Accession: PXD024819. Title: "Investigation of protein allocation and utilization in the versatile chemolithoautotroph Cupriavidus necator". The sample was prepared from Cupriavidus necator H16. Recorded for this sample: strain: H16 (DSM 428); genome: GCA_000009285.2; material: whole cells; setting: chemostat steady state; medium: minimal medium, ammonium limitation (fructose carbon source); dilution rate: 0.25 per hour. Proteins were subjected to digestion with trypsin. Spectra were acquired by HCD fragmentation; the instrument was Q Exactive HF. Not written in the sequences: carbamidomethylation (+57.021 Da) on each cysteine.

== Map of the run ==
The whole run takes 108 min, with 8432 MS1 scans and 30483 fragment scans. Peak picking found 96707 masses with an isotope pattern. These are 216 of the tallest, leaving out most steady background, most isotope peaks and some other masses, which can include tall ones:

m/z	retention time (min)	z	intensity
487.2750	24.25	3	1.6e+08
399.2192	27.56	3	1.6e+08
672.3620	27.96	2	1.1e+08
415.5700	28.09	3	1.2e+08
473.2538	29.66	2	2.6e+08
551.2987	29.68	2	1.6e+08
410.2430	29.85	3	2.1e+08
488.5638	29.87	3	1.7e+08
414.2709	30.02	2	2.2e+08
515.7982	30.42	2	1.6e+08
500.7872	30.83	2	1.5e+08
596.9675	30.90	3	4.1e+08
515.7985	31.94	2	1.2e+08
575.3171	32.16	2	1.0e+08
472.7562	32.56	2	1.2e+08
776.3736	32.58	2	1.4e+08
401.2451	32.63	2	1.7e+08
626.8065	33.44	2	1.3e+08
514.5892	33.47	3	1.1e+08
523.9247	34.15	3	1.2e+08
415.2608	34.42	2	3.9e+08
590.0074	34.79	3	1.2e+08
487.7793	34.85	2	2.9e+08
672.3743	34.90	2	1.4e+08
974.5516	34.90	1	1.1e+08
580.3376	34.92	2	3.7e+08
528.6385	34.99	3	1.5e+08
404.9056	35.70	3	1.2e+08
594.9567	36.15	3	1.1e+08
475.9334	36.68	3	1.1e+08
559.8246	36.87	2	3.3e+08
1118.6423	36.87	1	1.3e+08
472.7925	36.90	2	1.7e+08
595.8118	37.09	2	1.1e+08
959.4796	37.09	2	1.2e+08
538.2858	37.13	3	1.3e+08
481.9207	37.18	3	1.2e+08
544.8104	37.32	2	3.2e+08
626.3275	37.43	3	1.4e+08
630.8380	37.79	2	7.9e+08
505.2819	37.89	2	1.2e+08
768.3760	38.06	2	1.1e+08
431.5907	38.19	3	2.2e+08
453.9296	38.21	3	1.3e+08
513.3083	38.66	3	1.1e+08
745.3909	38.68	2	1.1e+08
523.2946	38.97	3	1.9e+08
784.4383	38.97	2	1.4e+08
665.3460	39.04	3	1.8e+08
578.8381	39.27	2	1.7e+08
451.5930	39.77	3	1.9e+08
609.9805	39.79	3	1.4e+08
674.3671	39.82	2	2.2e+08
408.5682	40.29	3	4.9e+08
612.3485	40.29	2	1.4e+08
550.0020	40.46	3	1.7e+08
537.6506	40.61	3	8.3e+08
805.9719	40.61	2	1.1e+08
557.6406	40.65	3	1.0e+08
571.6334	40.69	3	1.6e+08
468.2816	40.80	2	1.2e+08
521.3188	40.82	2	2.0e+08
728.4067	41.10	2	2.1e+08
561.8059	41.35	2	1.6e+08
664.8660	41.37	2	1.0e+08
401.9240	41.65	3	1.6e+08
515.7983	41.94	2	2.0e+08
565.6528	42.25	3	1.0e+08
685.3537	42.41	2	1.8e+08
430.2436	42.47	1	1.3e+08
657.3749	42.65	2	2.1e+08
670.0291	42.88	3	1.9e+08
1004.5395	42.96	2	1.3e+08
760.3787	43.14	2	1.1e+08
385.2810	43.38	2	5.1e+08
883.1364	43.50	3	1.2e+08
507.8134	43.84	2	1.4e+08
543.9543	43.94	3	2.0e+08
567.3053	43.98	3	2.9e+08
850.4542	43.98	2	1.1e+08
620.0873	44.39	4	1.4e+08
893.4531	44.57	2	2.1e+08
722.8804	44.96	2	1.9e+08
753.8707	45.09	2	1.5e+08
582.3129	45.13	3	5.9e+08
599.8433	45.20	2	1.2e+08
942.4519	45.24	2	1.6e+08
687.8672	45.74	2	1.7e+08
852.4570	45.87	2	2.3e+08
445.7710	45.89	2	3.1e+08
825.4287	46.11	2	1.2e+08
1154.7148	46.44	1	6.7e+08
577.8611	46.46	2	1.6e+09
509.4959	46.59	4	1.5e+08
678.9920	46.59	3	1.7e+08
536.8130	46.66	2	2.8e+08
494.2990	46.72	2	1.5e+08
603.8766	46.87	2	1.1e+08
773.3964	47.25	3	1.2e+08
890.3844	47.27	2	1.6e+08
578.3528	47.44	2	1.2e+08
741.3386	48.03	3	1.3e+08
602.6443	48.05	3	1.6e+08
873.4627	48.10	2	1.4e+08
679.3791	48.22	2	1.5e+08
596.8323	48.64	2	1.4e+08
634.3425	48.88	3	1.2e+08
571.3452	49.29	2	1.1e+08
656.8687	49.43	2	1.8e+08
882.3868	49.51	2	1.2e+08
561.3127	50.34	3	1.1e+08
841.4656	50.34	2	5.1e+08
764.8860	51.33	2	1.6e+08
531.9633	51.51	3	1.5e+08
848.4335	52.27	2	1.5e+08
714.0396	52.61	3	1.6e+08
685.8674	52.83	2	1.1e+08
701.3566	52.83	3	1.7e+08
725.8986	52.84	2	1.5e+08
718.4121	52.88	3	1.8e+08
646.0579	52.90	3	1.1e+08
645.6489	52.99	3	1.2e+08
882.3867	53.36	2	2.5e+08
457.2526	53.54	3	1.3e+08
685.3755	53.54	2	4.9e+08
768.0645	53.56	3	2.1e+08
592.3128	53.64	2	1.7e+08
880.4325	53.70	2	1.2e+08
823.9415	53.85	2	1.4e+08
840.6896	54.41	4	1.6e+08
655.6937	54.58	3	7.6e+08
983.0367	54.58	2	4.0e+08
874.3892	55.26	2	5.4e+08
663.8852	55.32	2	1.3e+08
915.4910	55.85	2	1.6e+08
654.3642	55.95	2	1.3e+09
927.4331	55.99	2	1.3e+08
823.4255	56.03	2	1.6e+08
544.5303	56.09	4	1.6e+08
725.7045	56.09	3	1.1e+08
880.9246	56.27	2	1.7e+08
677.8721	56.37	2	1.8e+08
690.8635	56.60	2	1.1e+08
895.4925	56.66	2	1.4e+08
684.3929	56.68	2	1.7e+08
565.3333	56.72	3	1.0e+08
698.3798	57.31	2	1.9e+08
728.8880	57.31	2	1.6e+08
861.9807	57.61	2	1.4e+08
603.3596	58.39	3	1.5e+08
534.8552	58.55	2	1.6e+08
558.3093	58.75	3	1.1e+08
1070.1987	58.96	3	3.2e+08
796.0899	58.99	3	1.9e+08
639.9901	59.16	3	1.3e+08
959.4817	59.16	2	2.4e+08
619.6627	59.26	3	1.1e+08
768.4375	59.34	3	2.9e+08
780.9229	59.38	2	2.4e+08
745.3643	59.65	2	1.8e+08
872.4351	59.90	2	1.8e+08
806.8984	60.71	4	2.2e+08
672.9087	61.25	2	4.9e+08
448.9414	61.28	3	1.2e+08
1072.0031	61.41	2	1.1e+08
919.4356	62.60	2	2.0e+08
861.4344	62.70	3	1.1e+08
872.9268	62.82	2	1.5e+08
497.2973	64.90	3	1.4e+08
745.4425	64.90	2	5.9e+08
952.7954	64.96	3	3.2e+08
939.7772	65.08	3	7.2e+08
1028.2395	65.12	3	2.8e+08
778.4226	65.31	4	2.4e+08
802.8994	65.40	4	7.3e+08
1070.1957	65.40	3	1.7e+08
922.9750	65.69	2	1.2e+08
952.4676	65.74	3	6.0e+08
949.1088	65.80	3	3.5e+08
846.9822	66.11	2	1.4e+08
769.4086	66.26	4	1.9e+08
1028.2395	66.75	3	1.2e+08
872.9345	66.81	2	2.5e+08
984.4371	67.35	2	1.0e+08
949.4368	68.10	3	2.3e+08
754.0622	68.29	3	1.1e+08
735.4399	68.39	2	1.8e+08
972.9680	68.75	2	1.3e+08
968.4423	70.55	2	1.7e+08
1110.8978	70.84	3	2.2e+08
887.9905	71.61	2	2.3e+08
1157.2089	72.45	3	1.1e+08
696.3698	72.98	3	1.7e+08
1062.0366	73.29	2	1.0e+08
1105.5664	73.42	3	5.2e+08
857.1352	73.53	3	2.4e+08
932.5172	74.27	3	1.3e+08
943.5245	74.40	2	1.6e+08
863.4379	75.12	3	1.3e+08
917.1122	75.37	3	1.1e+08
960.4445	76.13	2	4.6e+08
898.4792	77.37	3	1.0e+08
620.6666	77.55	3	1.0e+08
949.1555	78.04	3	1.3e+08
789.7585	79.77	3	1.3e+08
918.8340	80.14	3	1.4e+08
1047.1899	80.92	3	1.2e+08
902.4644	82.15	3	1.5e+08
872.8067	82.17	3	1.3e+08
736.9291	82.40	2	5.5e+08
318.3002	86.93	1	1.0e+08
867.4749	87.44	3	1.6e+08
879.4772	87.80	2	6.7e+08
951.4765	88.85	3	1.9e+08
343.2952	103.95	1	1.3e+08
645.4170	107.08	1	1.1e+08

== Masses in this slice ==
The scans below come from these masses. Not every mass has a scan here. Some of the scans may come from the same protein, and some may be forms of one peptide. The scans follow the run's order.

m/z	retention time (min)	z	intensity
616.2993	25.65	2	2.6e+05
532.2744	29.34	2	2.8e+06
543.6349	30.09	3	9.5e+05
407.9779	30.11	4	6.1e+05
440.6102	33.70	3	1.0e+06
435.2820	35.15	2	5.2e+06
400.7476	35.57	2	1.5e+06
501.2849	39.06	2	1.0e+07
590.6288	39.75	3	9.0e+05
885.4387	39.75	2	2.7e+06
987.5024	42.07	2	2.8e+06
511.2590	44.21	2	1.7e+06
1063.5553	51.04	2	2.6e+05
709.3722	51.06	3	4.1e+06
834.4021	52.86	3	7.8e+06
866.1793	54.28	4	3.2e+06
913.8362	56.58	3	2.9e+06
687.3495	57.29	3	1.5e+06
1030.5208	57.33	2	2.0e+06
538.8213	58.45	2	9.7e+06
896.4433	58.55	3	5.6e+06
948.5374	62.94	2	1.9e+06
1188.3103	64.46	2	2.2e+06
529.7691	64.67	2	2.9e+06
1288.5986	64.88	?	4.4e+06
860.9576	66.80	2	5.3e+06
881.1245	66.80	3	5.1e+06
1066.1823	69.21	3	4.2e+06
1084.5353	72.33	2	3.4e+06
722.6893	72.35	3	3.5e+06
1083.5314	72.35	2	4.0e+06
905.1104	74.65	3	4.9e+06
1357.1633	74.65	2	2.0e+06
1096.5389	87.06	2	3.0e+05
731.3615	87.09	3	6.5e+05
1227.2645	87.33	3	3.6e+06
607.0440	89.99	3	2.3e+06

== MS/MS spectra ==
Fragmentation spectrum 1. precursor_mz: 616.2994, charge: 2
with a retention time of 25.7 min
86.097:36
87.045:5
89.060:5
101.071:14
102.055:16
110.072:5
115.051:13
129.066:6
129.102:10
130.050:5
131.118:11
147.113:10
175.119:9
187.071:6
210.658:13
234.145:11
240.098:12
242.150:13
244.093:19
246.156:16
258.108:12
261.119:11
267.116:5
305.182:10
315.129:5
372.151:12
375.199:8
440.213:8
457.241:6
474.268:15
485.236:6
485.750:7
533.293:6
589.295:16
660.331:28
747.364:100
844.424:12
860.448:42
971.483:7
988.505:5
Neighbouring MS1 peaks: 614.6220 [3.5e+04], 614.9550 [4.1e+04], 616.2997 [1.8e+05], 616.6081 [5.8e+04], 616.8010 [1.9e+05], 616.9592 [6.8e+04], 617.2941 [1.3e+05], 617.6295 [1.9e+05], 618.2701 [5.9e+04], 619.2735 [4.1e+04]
Match: GGEQLSADVEAR
Probability correct: 99%
Labelled peaks: y7+ (747.36); y8+ (860.45); imm. L/I (86.10); y6+ (660.33); b3+ (244.09); y2+ (246.16); y5+ (589.30); imm. E (102.06); y4+ (474.27); imm. Q (101.07); b2+ (115.05); QL internal (242.15); b4+ (372.15); EQ-H2O internal (240.10); EQ internal (258.11); y1+ (175.12); y3+ (375.20); y9-H2O++ (485.75); y9-NH3+ (971.48); y4-NH3+ (457.24); b5+ (485.24); GE internal (187.07); y9+ (988.51); GEQ internal (315.13)

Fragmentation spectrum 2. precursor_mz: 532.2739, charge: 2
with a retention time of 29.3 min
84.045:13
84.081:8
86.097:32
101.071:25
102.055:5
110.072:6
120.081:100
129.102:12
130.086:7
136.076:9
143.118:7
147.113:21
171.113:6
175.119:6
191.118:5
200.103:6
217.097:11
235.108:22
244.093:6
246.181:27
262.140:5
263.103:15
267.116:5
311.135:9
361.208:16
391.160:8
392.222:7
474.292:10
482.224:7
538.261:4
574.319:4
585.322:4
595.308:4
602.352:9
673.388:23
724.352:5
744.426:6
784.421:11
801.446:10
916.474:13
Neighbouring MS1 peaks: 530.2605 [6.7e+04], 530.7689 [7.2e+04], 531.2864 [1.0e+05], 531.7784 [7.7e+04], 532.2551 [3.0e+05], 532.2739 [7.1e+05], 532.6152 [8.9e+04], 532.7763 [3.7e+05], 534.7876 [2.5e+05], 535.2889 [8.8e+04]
Match: FDQAQIDVK
Probability correct: 99%
Labelled peaks: imm. F (120.08); imm. L/I (86.10); y2+ (246.18); imm. Q (101.07); y6+ (673.39); a2+ (235.11); y1+ (147.11); y3+ (361.21); b2+ (263.10); y8+ (916.47); imm. Q-NH3 (84.05); y1-H2O+ (129.10); y7-NH3+ (784.42); y4+ (474.29); y7+ (801.45); y5+ (602.35); b3+ (391.16); imm. K-NH3 (84.08); y1-NH3+ (130.09); y7-H2O++ (392.22); QA internal (200.10); DQ internal (244.09); y5-NH3+ (585.32)

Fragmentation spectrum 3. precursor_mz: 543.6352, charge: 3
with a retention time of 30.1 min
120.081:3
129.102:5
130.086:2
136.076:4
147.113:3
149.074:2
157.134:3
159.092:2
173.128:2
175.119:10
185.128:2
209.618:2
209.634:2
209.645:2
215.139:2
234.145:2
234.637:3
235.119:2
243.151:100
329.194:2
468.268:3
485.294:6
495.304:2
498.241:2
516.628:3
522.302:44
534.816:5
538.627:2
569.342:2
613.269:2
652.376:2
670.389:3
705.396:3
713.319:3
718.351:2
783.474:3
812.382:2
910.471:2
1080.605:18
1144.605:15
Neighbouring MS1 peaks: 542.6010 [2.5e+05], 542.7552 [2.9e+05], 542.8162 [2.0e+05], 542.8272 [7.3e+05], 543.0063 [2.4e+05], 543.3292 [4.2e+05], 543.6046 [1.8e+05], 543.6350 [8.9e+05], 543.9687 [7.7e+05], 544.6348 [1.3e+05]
Match: REVALTLM[+15.9949]VDPGRR
Probability correct: 90%
Labelled peaks: y4++ (243.15); p-CH4SO+++ (522.30); b10-CH4SO+ (1080.61); b10+ (1144.61); y1+ (175.12); y4+ (485.29); b6+ (670.39); y4-NH3+ (468.27); y4-NH3++ (234.64); b7+ (783.47); AL-CO internal (157.13); LT internal (215.14); b5+ (569.34); AL internal (185.13); b6-H2O+ (652.38)

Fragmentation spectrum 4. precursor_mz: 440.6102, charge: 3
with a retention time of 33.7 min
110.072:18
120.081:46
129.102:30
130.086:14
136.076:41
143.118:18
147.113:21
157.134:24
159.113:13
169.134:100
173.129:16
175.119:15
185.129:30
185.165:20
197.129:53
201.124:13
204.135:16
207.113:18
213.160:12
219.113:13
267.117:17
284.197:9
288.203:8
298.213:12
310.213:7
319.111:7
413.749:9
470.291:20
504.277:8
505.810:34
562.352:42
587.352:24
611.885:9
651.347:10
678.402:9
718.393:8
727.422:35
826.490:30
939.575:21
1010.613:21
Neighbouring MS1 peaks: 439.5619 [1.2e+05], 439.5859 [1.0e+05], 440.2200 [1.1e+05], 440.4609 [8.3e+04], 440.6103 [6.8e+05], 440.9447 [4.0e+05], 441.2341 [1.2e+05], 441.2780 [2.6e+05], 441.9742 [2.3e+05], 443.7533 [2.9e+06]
Match: PVIALVGRPNVGK
Probability correct: 90%
Labelled peaks: a2+ (169.13); b2+ (197.13); y11++ (562.35); y7+ (727.42); y10++ (505.81); y1-H2O+ (129.10); IA internal (185.13); y8+ (826.49); IA-CO internal (157.13); y10+ (1010.61); y1+ (147.11); y9+ (939.58); VI-CO internal (185.17); y9++ (470.29); y2+ (204.14); y1-NH3+ (130.09); IAL internal (298.21); VI internal (213.16); VIA internal (284.20); y8++ (413.75); y12++ (611.89); b3+ (310.21)

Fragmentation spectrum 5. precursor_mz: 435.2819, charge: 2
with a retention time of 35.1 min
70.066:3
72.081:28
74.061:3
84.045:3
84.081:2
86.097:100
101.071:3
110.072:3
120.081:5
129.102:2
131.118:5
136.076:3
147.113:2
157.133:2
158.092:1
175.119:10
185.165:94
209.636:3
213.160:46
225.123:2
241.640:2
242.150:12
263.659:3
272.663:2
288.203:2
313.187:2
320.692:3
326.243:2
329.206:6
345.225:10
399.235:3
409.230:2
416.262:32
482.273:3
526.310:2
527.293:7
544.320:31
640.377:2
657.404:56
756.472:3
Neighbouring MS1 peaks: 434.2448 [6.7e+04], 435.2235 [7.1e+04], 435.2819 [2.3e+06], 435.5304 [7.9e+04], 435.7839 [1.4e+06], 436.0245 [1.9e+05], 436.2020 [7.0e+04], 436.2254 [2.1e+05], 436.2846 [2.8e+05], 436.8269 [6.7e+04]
Match: LVLQAGLR
Probability correct: 99%
Labelled peaks: imm. L/I (86.10); a2+ (185.17); y6+ (657.40); b2+ (213.16); y4+ (416.26); y5+ (544.32); imm. V (72.08); LQ internal (242.15); y1+ (175.12); y3+ (345.23); y5-NH3+ (527.29); y6++ (329.21); y7+ (756.47); imm. Q (101.07); y6-NH3++ (320.69); imm. Q-NH3 (84.05); y4-NH3+ (399.24); b3+ (326.24); LQA internal (313.19); y5++ (272.66); y2+ (288.20); y6-NH3+ (640.38); y1-NH3+ (158.09)

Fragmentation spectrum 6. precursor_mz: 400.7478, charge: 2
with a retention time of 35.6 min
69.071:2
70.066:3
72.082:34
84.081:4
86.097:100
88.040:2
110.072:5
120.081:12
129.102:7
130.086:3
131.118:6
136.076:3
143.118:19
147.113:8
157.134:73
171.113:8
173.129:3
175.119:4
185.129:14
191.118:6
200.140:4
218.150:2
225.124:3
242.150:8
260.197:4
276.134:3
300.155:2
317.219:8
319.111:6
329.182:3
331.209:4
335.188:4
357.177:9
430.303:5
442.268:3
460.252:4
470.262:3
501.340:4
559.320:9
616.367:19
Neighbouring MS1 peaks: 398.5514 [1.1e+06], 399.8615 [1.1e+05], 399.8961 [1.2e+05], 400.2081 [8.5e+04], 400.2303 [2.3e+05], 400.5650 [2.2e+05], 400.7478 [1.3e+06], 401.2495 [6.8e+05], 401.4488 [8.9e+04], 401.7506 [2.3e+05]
Match: LAGELLGK
Probability correct: 70%
Labelled peaks: imm. L/I (86.10); a2+ (157.13); LG-CO internal (143.12); y6+ (616.37); b2+ (185.13); y3+ (317.22); y1+ (147.11); LG internal (171.11); b3+ (242.15); y1-H2O+ (129.10); y4+ (430.30); imm. K-NH3 (84.08); y1-NH3+ (130.09); GEL internal (300.16)

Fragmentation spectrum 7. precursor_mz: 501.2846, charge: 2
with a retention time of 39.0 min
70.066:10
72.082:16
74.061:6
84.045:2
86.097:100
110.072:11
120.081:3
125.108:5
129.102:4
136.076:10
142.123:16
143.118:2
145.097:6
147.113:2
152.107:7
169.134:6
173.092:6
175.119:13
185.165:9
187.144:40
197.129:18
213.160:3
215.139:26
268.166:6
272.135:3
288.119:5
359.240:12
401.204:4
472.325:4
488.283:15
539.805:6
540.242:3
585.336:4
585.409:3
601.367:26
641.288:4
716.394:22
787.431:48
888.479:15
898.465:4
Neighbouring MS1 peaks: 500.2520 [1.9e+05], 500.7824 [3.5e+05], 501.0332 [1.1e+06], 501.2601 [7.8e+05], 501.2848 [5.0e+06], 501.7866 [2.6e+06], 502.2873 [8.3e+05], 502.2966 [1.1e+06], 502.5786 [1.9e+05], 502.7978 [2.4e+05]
Match: LTADLEALR
Probability correct: 99%
Labelled peaks: imm. L/I (86.10); y7+ (787.43); a2+ (187.14); y5+ (601.37); b2+ (215.14); y6+ (716.39); b2-H2O+ (197.13); y8+ (888.48); y4+ (488.28); y1+ (175.12); y3+ (359.24); b3-H2O+ (268.17); TA-CO internal (145.10); imm. T (74.06); TA internal (173.09); TAD internal (288.12); b4+ (401.20); imm. E-H2O (84.05)

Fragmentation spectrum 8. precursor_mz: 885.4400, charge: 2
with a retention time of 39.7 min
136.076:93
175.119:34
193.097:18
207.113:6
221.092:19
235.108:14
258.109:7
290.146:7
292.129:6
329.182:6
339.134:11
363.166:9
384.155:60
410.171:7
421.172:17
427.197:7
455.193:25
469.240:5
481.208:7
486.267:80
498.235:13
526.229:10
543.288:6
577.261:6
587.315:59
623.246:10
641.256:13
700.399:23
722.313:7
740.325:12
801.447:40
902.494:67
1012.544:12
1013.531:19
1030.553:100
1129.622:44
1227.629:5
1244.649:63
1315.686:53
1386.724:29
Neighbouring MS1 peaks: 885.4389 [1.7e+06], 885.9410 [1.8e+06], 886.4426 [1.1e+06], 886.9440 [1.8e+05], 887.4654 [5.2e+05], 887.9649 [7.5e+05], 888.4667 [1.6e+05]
Match: GYYAADVQTTITPVDR
Probability correct: 99%
Labelled peaks: y9+ (1030.55); imm. Y (136.08); y4+ (486.27); y8+ (902.49); y11+ (1244.65); b3+ (384.16); y5+ (587.32); y12+ (1315.69); y10+ (1129.62); y7+ (801.45); y1+ (175.12); y13+ (1386.72); b4+ (455.19); y6+ (700.40); y9-NH3+ (1013.53); b2+ (221.09); a2+ (193.10); YAAD internal (421.17); YA internal (235.11); a5+ (498.24); b6+ (641.26); b7+ (740.33); y9-H2O+ (1012.54); b6-H2O+ (623.25); b5+ (526.23); AAD internal (258.11); a4+ (427.20); b7-H2O+ (722.31); y2+ (290.15); YA-CO internal (207.11); VQT internal (329.18); y4-NH3+ (469.24); y11-NH3+ (1227.63)

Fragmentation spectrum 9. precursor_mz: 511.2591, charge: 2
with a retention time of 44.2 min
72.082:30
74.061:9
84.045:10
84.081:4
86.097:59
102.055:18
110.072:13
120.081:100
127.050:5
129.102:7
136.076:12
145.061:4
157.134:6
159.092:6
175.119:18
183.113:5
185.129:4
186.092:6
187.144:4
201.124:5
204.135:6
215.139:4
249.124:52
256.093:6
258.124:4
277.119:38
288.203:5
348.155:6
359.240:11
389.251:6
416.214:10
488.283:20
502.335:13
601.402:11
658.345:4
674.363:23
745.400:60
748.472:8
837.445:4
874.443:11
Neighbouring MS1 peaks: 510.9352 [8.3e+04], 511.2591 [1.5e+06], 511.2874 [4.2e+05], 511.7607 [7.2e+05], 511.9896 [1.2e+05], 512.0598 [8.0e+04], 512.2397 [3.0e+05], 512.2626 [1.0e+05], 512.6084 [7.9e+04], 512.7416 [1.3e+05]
Match: FEAWEALR
Probability correct: 99%
Labelled peaks: imm. F (120.08); y6+ (745.40); imm. L/I (86.10); a2+ (249.12); b2+ (277.12); y5+ (674.36); y4+ (488.28); imm. E (102.06); y1+ (175.12); y7+ (874.44); y3+ (359.24); imm. E-H2O (84.05); AL-CO internal (157.13); imm. W (159.09); b3+ (348.16); y2+ (288.20); AL internal (185.13); AW internal (258.12)
Another precursor seems to contribute: GSEFVLTIR, 2+, precursor 511.29. Ions: b2+ (145.06); y3+ (389.25); y4+ (502.34); y5+ (601.40); y6+ (748.47)

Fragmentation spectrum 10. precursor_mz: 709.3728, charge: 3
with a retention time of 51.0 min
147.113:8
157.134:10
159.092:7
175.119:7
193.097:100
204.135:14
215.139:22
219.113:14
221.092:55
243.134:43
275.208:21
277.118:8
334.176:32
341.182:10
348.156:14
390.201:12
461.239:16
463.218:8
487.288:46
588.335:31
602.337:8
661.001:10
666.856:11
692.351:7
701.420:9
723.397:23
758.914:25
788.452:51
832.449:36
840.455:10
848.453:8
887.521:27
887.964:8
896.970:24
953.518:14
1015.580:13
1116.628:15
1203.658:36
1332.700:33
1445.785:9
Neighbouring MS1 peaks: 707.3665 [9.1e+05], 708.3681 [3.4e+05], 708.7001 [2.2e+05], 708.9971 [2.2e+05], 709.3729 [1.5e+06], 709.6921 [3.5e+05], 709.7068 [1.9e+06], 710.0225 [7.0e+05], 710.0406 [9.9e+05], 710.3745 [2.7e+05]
Match: GYLEFAIESTQVSITPDKK
Probability correct: 99%
Labelled peaks: a2+ (193.10); b2+ (221.09); y7+ (788.45); y4+ (487.29); LE internal (243.13); y11+ (1203.66); y15++ (832.45); y12+ (1332.70); b3+ (334.18); y5+ (588.34); y8+ (887.52); y14++ (758.91); y16++ (896.97); y13++ (723.40); IT internal (215.14); y2+ (275.21); LEFA internal (461.24); y10+ (1116.63); y17++ (953.52); FA internal (219.11); EFA internal (348.16); y9+ (1015.58); LEF internal (390.20); y12++ (666.86); PDK internal (341.18); y6+ (701.42); y13+ (1445.79); y16-H2O++ (887.96); y11++ (602.34); y1+ (147.11); EF internal (277.12); b4+ (463.22)

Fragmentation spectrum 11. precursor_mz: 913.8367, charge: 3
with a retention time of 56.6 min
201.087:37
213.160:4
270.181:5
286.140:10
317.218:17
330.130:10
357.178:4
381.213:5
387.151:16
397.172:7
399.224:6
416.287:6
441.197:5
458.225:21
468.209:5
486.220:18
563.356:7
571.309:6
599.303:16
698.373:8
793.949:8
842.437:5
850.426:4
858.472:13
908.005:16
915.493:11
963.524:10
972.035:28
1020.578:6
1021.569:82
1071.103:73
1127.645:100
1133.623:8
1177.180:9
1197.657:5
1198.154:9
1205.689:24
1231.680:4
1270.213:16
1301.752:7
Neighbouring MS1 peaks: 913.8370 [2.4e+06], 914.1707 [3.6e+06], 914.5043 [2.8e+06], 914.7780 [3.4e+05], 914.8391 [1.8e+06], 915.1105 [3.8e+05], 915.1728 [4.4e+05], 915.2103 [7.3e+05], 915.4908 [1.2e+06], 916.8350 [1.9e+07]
Match: AEEGVLVVQVEERPAISQLEFVGIK
Probability correct: 99%
Labelled peaks: y20++ (1127.65); y18++ (1021.57); y19++ (1071.10); b2+ (201.09); y17++ (972.04); y22++ (1205.69); a5+ (458.23); b5+ (486.22); y3+ (317.22); b6+ (599.30); y23++ (1270.21); b4+ (387.15); y16++ (908.01); y15++ (858.47); b3+ (330.13); y17-NH3++ (963.52); EGV internal (286.14); y21++ (1177.18); y14++ (793.95); b7+ (698.37); y5+ (563.36); y12+ (1301.75); y9+ (1020.58); a6+ (571.31); EGVL internal (399.22); y4+ (416.29); GVL internal (270.18); b5-H2O+ (468.21); VL internal (213.16); QVE internal (357.18)

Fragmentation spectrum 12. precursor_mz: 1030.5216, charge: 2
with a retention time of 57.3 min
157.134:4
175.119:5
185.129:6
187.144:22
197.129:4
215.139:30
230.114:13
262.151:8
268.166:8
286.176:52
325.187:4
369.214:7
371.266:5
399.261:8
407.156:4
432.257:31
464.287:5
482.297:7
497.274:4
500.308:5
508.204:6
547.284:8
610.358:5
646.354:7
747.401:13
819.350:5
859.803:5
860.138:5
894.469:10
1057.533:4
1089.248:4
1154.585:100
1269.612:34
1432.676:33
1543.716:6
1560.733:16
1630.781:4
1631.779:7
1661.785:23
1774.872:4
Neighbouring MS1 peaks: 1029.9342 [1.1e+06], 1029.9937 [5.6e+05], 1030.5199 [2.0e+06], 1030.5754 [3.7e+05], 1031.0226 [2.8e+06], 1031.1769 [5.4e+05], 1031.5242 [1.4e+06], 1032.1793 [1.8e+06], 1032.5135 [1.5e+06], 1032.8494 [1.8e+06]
Match: TIALTQYDPYFTVDGISR
Probability correct: 99%
Labelled peaks: y10+ (1154.59); b3+ (286.18); y11+ (1269.61); y12+ (1432.68); y4+ (432.26); b2+ (215.14); y14+ (1661.79); a2+ (187.14); y13+ (1560.73); y7+ (747.40); TQ internal (230.11); y8+ (894.47); y5+ (547.28); y2+ (262.15); b4+ (399.26); b3-H2O+ (268.17); y6+ (646.35); b5-H2O+ (482.30); TQYD internal (508.20); y13-NH3+ (1543.72); IA internal (185.13); b6-H2O+ (610.36); y1+ (175.12); a4+ (371.27); b5+ (500.31); y9+ (1057.53); y15+ (1774.87); IA-CO internal (157.13); b2-H2O+ (197.13); QYD internal (407.16)

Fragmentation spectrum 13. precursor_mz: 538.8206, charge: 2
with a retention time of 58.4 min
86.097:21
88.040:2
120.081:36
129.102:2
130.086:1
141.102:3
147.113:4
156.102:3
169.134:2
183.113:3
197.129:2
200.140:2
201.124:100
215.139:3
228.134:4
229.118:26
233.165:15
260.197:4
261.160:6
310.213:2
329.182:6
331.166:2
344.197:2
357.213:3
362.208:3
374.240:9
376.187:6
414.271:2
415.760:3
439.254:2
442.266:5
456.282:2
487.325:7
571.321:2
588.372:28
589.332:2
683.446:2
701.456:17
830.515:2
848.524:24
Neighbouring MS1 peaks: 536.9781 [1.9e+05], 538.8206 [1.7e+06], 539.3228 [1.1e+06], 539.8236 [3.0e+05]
Match: DIFLTLNIK
Probability correct: 99%
Labelled peaks: a2+ (201.12); imm. F (120.08); y5+ (588.37); b2+ (229.12); y7+ (848.52); imm. L/I (86.10); y6+ (701.46); IF-CO internal (233.17); y3+ (374.24); y4+ (487.33); TLN internal (329.18); b3+ (376.19); IF internal (261.16); LTLN internal (442.27); y1+ (147.11); LN internal (228.13); y2+ (260.20); y3-NH3+ (357.21); y7-H2O++ (415.76); FLT internal (362.21); LT internal (215.14); LT-H2O internal (197.13); y1-H2O+ (129.10); y6-H2O+ (683.45); LN-CO internal (200.14); FLT-H2O internal (344.20); a1+ (88.04); y7-H2O+ (830.52); y1-NH3+ (130.09)

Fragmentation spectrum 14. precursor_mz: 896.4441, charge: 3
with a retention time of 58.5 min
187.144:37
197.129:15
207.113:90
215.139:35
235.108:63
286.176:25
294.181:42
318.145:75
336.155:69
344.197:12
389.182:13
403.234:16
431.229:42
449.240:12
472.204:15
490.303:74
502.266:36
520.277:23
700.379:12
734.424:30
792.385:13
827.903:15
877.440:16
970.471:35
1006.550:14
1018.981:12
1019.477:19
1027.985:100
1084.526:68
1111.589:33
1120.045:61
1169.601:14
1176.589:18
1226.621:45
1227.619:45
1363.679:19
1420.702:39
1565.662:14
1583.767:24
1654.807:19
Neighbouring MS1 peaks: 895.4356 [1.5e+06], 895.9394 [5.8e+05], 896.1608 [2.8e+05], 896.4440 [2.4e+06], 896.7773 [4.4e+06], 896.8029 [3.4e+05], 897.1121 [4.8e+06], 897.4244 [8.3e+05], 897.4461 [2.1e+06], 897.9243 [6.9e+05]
Match: SFTLALN[+0.9840]GEVAYGHGYGNTPFPVFK
Probability correct: 99%
Labelled peaks: y19++ (1027.99); a2+ (207.11); b3-H2O+ (318.15); y4+ (490.30); b3+ (336.16); y20++ (1084.53); b2+ (235.11); y21++ (1120.05); y11+ 13C (1227.62); y11+ (1226.62); b4-H2O+ (431.23); y2+ (294.18); y13+ (1420.70); TL-CO internal (187.14); b5-H2O+ (502.27); TL internal (215.14); y18++ (970.47); y6+ (734.42); TLA internal (286.18); y14+ (1583.77); b5+ (520.28); y15+ (1654.81); y19-NH3++ (1019.48); y12+ (1363.68); y22++ (1176.59); y16++ (877.44); y15++ (827.90); y3++ (197.13); y10+ (1169.60); y14++ (792.39); b4+ (449.24); y19-H2O++ (1018.98); FPV internal (344.20)

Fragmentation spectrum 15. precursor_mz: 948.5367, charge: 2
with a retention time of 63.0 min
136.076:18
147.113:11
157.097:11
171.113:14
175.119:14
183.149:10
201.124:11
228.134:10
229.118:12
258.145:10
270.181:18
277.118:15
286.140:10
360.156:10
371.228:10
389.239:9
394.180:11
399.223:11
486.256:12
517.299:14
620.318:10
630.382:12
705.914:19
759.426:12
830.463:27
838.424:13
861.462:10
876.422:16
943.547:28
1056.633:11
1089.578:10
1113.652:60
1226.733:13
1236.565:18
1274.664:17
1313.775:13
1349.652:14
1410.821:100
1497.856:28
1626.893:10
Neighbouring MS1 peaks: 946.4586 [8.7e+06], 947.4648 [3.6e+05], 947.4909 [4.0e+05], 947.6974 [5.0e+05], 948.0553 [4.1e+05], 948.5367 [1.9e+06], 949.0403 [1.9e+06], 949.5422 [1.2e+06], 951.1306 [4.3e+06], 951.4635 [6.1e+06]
Match: LGVESPSLGLLAEIQLEK
Probability correct: 99%
Labelled peaks: y13+ (1410.82); y10+ (1113.65); y8+ (943.55); y14+ (1497.86); y7+ (830.46); y13++ (705.91); b3+ (270.18); y4+ (517.30); b2+ (171.11); y12+ (1313.78); y11+ (1226.73); y5+ (630.38); VE internal (229.12); b5+ (486.26); y6+ (759.43); y9+ (1056.63); b4+ (399.22); y1+ (147.11); GV internal (157.10); SL internal (201.12); GVE internal (286.14); y2-H2O+ (258.15); y15+ (1626.89); y3-H2O+ (371.23); y3+ (389.24)

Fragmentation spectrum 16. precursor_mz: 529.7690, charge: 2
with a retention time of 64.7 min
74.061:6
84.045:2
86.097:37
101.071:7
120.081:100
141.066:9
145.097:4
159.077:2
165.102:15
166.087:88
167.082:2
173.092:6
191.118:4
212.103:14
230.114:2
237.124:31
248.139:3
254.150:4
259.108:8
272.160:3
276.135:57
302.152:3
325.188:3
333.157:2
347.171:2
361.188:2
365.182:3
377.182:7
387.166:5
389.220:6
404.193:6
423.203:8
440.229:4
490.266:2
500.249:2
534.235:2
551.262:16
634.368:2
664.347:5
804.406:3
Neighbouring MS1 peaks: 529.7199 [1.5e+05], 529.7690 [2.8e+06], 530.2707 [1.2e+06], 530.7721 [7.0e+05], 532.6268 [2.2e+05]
Match: FQFQIGTAF
Probability correct: 99%
Labelled peaks: imm. F (120.08); y1+ (166.09); b2+ (276.14); imm. L/I (86.10); y2+ (237.12); b4+ (551.26); GTA-H2O internal (212.10); GT-H2O internal (141.07); b2-NH3+ (259.11); b3+ (423.20); y4-H2O+ (377.18); imm. Q (101.07); imm. T (74.06); TA internal (173.09); FQI internal (389.22); QFQ internal (404.19); b5+ (664.35); IGT-H2O internal (254.15); TA-CO internal (145.10); IGT internal (272.16); b7-H2O+ (804.41); a2+ (248.14); GT internal (159.08); y5-H2O+ (490.27); imm. Q-NH3 (84.05); b4-NH3+ (534.24); GTA internal (230.11)

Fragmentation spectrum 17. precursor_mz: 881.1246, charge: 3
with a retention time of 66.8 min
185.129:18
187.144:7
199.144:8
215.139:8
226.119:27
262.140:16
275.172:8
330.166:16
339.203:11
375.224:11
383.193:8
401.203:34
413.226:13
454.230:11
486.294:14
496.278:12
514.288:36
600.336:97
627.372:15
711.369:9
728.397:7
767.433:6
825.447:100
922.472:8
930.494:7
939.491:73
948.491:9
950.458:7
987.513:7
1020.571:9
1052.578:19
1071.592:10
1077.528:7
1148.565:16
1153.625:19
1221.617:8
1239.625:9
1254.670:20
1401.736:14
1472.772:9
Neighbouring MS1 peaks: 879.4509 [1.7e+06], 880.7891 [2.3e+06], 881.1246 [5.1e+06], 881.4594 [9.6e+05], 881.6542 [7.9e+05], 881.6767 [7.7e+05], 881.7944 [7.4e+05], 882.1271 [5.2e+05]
Match: AITDLLGTYGYAFTTINPQPQIDK isolated at M+1
Probability correct: 99%
Labelled peaks: y7+ (825.45); y5+ (600.34); y8+ (939.49); b5+ (514.29); b4+ (401.20); PQ internal (226.12); y11+ (1254.67); y9+ (1052.58); y10+ (1153.63); b2+ (185.13); y2+ (262.14); ITD internal (330.17); b6+ (627.37); y12+ (1401.74); a5+ (486.29); y7++ (413.23); b5-H2O+ (496.28); PQI internal (339.20); PQID internal (454.23); y3+ (375.22); y13+ (1472.77); y6-NH3+ (711.37); b12+ (1239.63); IT internal (215.14); b12-H2O+ (1221.62); b4-H2O+ (383.19); y8-NH3+ (922.47); b9-H2O+ (930.49); IT-CO internal (187.14); b10-H2O+ (987.51); y6+ (728.40); b8-H2O+ (767.43)

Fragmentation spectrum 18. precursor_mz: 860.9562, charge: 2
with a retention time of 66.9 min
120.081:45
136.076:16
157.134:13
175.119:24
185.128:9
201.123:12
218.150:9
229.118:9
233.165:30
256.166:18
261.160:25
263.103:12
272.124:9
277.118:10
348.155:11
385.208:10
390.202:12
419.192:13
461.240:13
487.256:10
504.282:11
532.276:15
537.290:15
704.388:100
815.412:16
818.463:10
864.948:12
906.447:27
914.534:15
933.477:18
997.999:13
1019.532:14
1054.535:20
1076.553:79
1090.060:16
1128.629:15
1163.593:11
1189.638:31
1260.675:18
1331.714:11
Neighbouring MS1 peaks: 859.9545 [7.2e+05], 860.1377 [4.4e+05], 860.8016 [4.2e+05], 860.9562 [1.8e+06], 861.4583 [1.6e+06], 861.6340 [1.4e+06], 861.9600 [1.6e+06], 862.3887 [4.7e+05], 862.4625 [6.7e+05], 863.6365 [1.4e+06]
Match: LFEAALGISDPWFVR
Probability correct: 99%
Labelled peaks: y5+ (704.39); y9+ (1076.55); imm. F (120.08); y10+ (1189.64); a2+ (233.17); y7+ (906.45); b2+ (261.16); y1+ (175.12); AAL internal (256.17); y11+ (1260.68); b5+ (532.28); y8+ (1019.53); AL-CO internal (157.13); b4+ (461.24); FEAA internal (419.19); b3+ (390.20); IS internal (201.12); FEA internal (348.16); y12+ (1331.71); a5+ (504.28); FE internal (277.12); EAAL internal (385.21); AL internal (185.13); EAA internal (272.12)

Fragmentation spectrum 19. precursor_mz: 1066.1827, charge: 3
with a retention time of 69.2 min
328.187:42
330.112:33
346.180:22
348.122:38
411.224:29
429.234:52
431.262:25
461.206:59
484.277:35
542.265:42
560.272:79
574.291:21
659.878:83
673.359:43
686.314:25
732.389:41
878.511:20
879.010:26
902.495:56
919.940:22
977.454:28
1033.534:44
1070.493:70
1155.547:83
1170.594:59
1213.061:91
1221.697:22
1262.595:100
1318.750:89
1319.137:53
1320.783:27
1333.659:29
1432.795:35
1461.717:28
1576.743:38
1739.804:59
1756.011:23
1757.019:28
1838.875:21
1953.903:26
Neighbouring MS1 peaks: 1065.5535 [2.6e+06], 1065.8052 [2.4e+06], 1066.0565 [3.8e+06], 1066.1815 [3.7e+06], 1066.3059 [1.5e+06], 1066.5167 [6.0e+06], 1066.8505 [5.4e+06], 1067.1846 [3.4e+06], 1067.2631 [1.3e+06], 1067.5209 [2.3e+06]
Match: unassigned
Several fragments fit a peptide of similar m/z: LVDTMIVDGLWDVYNQYHMGITAENVAK, 3+, precursor 1065.85. Ions: b3+ (328.19); b4+ (429.23); y4+ (431.26); b5+ (560.27); b6+ (673.36); y7+ (732.39); y9+ (902.50); y10+ (1033.53); y11+ (1170.59); y12+ (1333.66); y13+ (1461.72)

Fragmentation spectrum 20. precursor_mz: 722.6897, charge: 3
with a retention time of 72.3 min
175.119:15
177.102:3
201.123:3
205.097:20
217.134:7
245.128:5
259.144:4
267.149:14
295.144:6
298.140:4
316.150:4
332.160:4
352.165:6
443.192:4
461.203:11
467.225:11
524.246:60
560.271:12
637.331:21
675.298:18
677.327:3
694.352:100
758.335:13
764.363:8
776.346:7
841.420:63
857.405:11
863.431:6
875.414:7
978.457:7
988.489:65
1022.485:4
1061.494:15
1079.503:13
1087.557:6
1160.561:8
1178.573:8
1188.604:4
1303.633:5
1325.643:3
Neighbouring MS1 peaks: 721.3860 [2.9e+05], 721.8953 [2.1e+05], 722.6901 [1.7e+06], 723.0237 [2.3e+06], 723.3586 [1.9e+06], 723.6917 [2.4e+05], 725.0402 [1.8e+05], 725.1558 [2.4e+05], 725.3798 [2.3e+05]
Match: FGVPFSEVDTVFFGIGYER
Probability correct: 99%
Labelled peaks: y6+ (694.35); y8+ (988.49); y7+ (841.42); y4+ (524.25); y5+ (637.33); b2+ (205.10); PFSEVD internal (675.30); y1+ (175.12); b10-H2O+ (1061.49); FF-CO internal (267.15); b10+ (1079.50); PFSEV internal (560.27); y3+ (467.23); PFSE internal (461.20); b11-H2O+ (1160.56); b7+ (764.36); b11+ (1178.57); PF-CO internal (217.13); b9+ (978.46); b8+ (863.43); y9+ (1087.56); FFG internal (352.17); FF internal (295.14); y11+ (1303.63); PF internal (245.13); PFS internal (332.16); y10+ (1188.60); SEV internal (316.15); SEV-H2O internal (298.14); b12+ (1325.64); a2+ (177.10); y6-NH3+ (677.33); TV internal (201.12)

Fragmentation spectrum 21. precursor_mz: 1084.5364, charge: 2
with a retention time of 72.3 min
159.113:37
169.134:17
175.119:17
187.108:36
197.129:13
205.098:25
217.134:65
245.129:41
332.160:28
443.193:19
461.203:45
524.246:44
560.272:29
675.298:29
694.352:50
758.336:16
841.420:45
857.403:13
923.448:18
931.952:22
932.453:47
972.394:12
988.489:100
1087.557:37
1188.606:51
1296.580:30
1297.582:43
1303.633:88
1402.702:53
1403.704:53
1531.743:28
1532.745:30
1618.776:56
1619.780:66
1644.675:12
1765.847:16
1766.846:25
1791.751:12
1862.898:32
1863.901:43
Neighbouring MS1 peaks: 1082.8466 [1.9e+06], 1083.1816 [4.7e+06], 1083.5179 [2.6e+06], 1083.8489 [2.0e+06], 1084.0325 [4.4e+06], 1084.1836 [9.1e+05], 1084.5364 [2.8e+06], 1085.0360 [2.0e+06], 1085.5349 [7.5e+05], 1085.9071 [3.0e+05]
Match: FGVPFSEVDTVFFGIGYER isolated at M+2
Probability correct: 99%
Labelled peaks: y8+ (988.49); y11+ (1303.63); y14+ 13C (1619.78); PF-CO internal (217.13); y14+ (1618.78); y12+ 13C (1403.70); y12+ (1402.70); y10+ (1188.61); y6+ (694.35); y16++ 13C (932.45); y7+ (841.42); PFSE internal (461.20); y4+ (524.25); b17+ 13C (1863.90); PF internal (245.13); y9+ (1087.56); b17+ (1862.90); y13+ 13C (1532.75); PFSEV internal (560.27); PFSEVD internal (675.30); y13+ (1531.74); PFS internal (332.16); y15+ 13C (1766.85); b2+ (205.10); y16++ (931.95); y1+ (175.12); VP-CO internal (169.13); y15+ (1765.85); VP internal (197.13)

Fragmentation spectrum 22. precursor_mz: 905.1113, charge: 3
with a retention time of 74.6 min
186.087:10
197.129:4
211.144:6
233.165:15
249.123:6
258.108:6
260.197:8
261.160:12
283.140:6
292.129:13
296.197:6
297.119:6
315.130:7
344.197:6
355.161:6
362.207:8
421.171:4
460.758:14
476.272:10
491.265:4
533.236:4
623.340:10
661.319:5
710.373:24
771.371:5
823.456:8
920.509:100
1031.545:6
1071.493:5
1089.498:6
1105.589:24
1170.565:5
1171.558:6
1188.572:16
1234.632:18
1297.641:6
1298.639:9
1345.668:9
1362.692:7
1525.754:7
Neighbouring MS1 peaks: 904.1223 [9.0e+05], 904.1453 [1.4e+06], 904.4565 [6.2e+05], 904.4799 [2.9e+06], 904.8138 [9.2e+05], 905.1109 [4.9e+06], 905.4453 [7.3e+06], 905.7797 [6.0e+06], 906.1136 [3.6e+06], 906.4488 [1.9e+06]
Match: LFTFFDFGNVYQEGQPLSFSELK
Probability correct: 99%
Labelled peaks: y8+ (920.51); y10+ (1105.59); y6+ (710.37); y11+ (1234.63); b10+ (1188.57); a2+ (233.17); y8++ (460.76); YQ internal (292.13); b2+ (261.16); GQ internal (186.09); y4+ (476.27); y5+ (623.34); y12-NH3+ (1345.67); y2+ (260.20); y7+ (823.46); b3+ (362.21); y13+ (1525.75); y12+ (1362.69); QEG internal (315.13); b3-H2O+ (344.20); QE internal (258.11); QEG-H2O internal (297.12); b9+ (1089.50); PL internal (211.14); FT internal (249.12); GQP internal (283.14); y9-NH3+ (1031.55); PLSFSE internal (661.32); b10-H2O+ (1170.57); b6+ (771.37); b9-H2O+ (1071.49); YQE internal (421.17); b4-H2O+ (491.27)

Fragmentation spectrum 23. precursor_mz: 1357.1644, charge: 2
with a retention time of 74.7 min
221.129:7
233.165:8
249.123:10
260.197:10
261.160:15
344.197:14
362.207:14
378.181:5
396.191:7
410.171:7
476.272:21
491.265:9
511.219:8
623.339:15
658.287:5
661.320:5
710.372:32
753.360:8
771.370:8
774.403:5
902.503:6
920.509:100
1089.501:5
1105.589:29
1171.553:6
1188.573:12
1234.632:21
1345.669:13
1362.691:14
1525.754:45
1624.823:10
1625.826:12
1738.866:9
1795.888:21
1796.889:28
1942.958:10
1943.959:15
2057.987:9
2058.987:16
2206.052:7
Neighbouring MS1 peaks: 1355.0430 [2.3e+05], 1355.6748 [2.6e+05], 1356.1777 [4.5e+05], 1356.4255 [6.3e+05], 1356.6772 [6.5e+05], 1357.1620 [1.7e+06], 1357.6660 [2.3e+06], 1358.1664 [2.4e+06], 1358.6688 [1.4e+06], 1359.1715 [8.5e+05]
Same neutral mass as scan 22, in a different charge state and at about the same time. Recurring here: scan 22's y4+, y5+, y6+, y8+, y10+, y11+, y12+ and y13+.
Match: LFTFFDFGNVYQEGQPLSFSELK
Probability correct: 99%
Labelled peaks: y8+ (920.51); y13+ (1525.75); y6+ (710.37); y10+ (1105.59); y16+ 13C (1796.89); y4+ (476.27); y11+ (1234.63); y16+ (1795.89); y18+ 13C (2058.99); y5+ (623.34); y17+ 13C (1943.96); b2+ (261.16); b3+ (362.21); y12+ (1362.69); b3-H2O+ (344.20); y12-NH3+ (1345.67); b10+ (1188.57); y14+ 13C (1625.83); FT internal (249.12); y17+ (1942.96); y14+ (1624.82); y2+ (260.20); b4-H2O+ (491.27); y18+ (2057.99); y15+ (1738.87); a2+ (233.17); TFFD internal (511.22); b6+ (771.37); b6-H2O+ (753.36); FFD internal (410.17); FT-CO internal (221.13); FTF internal (396.19); b10-NH3+ (1171.55); y8-H2O+ (902.50); b9+ (1089.50); PLSFSE internal (661.32); FTF-H2O internal (378.18)

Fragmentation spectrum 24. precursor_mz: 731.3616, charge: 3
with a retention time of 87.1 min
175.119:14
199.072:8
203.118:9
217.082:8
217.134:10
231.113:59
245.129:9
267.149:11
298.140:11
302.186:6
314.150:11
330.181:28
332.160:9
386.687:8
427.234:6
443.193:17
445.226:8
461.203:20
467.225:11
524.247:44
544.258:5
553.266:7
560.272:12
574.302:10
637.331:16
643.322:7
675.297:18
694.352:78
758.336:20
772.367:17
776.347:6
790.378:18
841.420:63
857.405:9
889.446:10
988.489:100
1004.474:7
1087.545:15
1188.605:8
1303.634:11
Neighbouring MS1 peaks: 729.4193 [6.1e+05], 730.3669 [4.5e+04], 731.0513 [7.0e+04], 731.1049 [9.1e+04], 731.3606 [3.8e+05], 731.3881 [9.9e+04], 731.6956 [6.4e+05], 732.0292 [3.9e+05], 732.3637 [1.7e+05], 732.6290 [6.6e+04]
Relative to scan 20, the neutral mass is about 26.02 Da heavier. The peaks in common include that scan's y3+, y4+, y5+, y6+, y7+, y8+, y10+ and y11+. Shifted by that mass: that scan's b2+ to 231.11, b7+ to 790.38, b8+ to 889.45, b9+ to 1004.47.
Match: [+26.0157]-FGVPFSEVDTVFFGIGYER
Probability correct: 85%
Labelled peaks: y8+ (988.49); y6+ (694.35); y7+ (841.42); b2+ (231.11); y4+ (524.25); b3+ (330.18); PFSE internal (461.20); b7+ (790.38); PFSEVD internal (675.30); b7-H2O+ (772.37); y5+ (637.33); y1+ (175.12); PFSEV internal (560.27); PFS-H2O internal (314.15); y3+ (467.23); y11+ (1303.63); b8+ (889.45); PF-CO internal (217.13); b5+ (574.30); PF internal (245.13); PFS internal (332.16); a2+ (203.12); SE-H2O internal (199.07); y10+ (1188.61); SE internal (217.08); b6-H2O+ (643.32); b9+ (1004.47); b4+ (427.23); a3+ (302.19)

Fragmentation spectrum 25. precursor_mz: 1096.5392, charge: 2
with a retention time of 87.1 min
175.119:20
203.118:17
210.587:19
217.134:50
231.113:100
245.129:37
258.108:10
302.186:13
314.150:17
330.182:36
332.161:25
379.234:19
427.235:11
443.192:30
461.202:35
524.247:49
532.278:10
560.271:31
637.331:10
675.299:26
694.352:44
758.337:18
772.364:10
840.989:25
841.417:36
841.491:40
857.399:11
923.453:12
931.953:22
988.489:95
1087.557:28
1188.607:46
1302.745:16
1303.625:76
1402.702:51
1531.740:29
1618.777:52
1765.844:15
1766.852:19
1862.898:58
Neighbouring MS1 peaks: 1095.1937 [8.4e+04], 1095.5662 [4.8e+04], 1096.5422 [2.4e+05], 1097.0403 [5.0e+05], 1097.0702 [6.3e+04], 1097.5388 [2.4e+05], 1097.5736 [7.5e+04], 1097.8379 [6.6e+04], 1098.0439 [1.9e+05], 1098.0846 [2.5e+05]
Same neutral mass as scan 24, in a different charge state and at about the same time. Recurring here: scan 24's y1+, y4+, y5+, y6+, y7+, y8+, y10+ and y11+.
Match: [+26.0157]-FGVPFSEVDTVFFGIGYER
Probability correct: 85%
Labelled peaks: b2+ (231.11); y8+ (988.49); y11+ (1303.63); y16+ (1862.90); y14+ (1618.78); y12+ (1402.70); PF-CO internal (217.13); y4+ (524.25); y10+ (1188.61); y6+ (694.35); PF internal (245.13); y7+ (841.42); b3+ (330.18); PFSE internal (461.20); PFSEV internal (560.27); y13+ (1531.74); y9+ (1087.56); PFSEVD internal (675.30); PFS internal (332.16); y16++ (931.95); y1+ (175.12); y15+ 13C (1766.85); PFS-H2O internal (314.15); a2+ (203.12); y15+ (1765.84); a3+ (302.19); b4+ (427.24); b7-H2O+ (772.36); y5+ (637.33)

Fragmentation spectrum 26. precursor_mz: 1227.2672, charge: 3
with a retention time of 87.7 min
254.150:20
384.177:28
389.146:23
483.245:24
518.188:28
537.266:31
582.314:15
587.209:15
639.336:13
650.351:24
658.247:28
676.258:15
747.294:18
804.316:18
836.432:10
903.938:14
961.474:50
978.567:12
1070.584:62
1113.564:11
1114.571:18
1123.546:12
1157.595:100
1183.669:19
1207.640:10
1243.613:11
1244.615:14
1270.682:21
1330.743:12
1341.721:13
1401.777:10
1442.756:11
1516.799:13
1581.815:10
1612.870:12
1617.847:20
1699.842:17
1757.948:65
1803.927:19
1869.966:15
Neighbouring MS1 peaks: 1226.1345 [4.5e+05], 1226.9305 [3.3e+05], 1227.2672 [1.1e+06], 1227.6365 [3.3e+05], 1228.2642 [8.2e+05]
Match: unassigned

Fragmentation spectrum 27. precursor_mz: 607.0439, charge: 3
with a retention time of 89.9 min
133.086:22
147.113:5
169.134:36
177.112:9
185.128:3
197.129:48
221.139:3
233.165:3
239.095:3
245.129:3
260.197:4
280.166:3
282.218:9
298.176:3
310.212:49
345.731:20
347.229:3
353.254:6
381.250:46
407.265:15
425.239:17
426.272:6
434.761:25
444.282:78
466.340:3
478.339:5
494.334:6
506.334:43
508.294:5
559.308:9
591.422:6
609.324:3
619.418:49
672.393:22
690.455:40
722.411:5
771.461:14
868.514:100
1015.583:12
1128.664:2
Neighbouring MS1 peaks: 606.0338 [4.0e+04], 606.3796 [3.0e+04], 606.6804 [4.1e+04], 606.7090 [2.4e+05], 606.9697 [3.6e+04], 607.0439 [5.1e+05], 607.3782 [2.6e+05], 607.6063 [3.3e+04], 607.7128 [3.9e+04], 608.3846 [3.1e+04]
Match: unidentified

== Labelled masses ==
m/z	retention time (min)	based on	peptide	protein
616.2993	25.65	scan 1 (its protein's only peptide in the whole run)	GGEQLSADVEAR	LacI family DNA-binding transcriptional regulator (Q0K086) (rests on one peptide)
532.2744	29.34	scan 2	FDQAQIDVK	Acyl-CoA-binding protein (Q0K9V3)
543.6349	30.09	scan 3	REVALTLM[+15.9949]VDPGRR	bamA
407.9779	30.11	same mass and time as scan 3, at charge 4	REVALTLM[+15.9949]VDPGRR	bamA
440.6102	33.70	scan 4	PVIALVGRPNVGK	-
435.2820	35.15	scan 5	LVLQAGLR	bamA
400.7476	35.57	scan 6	LAGELLGK (uncertain)	bamA, if the peptide is right
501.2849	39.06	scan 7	LTADLEALR	bamA
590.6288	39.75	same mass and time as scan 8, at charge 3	GYYAADVQTTITPVDR	bamA
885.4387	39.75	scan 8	GYYAADVQTTITPVDR	bamA
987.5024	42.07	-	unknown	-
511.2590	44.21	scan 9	FEAWEALR	Acyl-CoA-binding protein (Q0K9V3)
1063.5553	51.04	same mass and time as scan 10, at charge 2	GYLEFAIESTQVSITPDKK	bamA
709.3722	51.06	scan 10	GYLEFAIESTQVSITPDKK	bamA
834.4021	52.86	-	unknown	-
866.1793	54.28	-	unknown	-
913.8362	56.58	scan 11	AEEGVLVVQVEERPAISQLEFVGIK	bamA
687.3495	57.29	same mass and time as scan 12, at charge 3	TIALTQYDPYFTVDGISR	bamA
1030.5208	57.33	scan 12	TIALTQYDPYFTVDGISR	bamA
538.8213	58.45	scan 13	DIFLTLNIK	bamA
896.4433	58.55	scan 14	SFTLALN[+0.9840]GEVAYGHGYGNTPFPVFK	bamA
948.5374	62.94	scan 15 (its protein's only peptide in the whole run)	LGVESPSLGLLAEIQLEK	radA (rests on one peptide)
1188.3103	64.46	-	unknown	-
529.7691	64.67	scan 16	FQFQIGTAF	bamA
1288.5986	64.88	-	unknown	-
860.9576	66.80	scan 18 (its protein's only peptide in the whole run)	LFEAALGISDPWFVR	Transposase (Q79IP4) (rests on one peptide)
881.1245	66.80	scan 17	AITDLLGTYGYAFTTINPQPQIDK isolated at M+1	bamA
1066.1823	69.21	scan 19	unknown	-
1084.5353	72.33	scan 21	FGVPFSEVDTVFFGIGYER isolated at M+2	bamA
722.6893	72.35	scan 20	FGVPFSEVDTVFFGIGYER	bamA
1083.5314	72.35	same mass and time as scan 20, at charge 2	FGVPFSEVDTVFFGIGYER	bamA
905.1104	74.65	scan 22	LFTFFDFGNVYQEGQPLSFSELK	bamA
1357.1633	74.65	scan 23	LFTFFDFGNVYQEGQPLSFSELK	bamA
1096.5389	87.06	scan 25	[+26.0157]-FGVPFSEVDTVFFGIGYER	bamA
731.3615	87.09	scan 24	[+26.0157]-FGVPFSEVDTVFFGIGYER	bamA
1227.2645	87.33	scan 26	unknown	-
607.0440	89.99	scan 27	unknown	-

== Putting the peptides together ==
- Scans 2 and 9: 2 peptides of Acyl-CoA-binding protein (H16_A2119, Q0K9V3). These scans cover residues 8-16 and 58-65 of its 89 residues.
- Scans 3, 5, 7, 8, 10, 11, 12, 13, 14, 16, 17, 20, 21, 22, 23, 24 and 25: 13 peptides of Outer membrane protein assembly factor BamA (bamA, Q0KA24). These scans cover residues 117-141, 183-198, 257-265, 272-299, 345-368, 371-384, 476-483, 506-523, 554-572, 657-681, 736-758 and 793-801 of its 801 residues. Scan 6 may belong here too.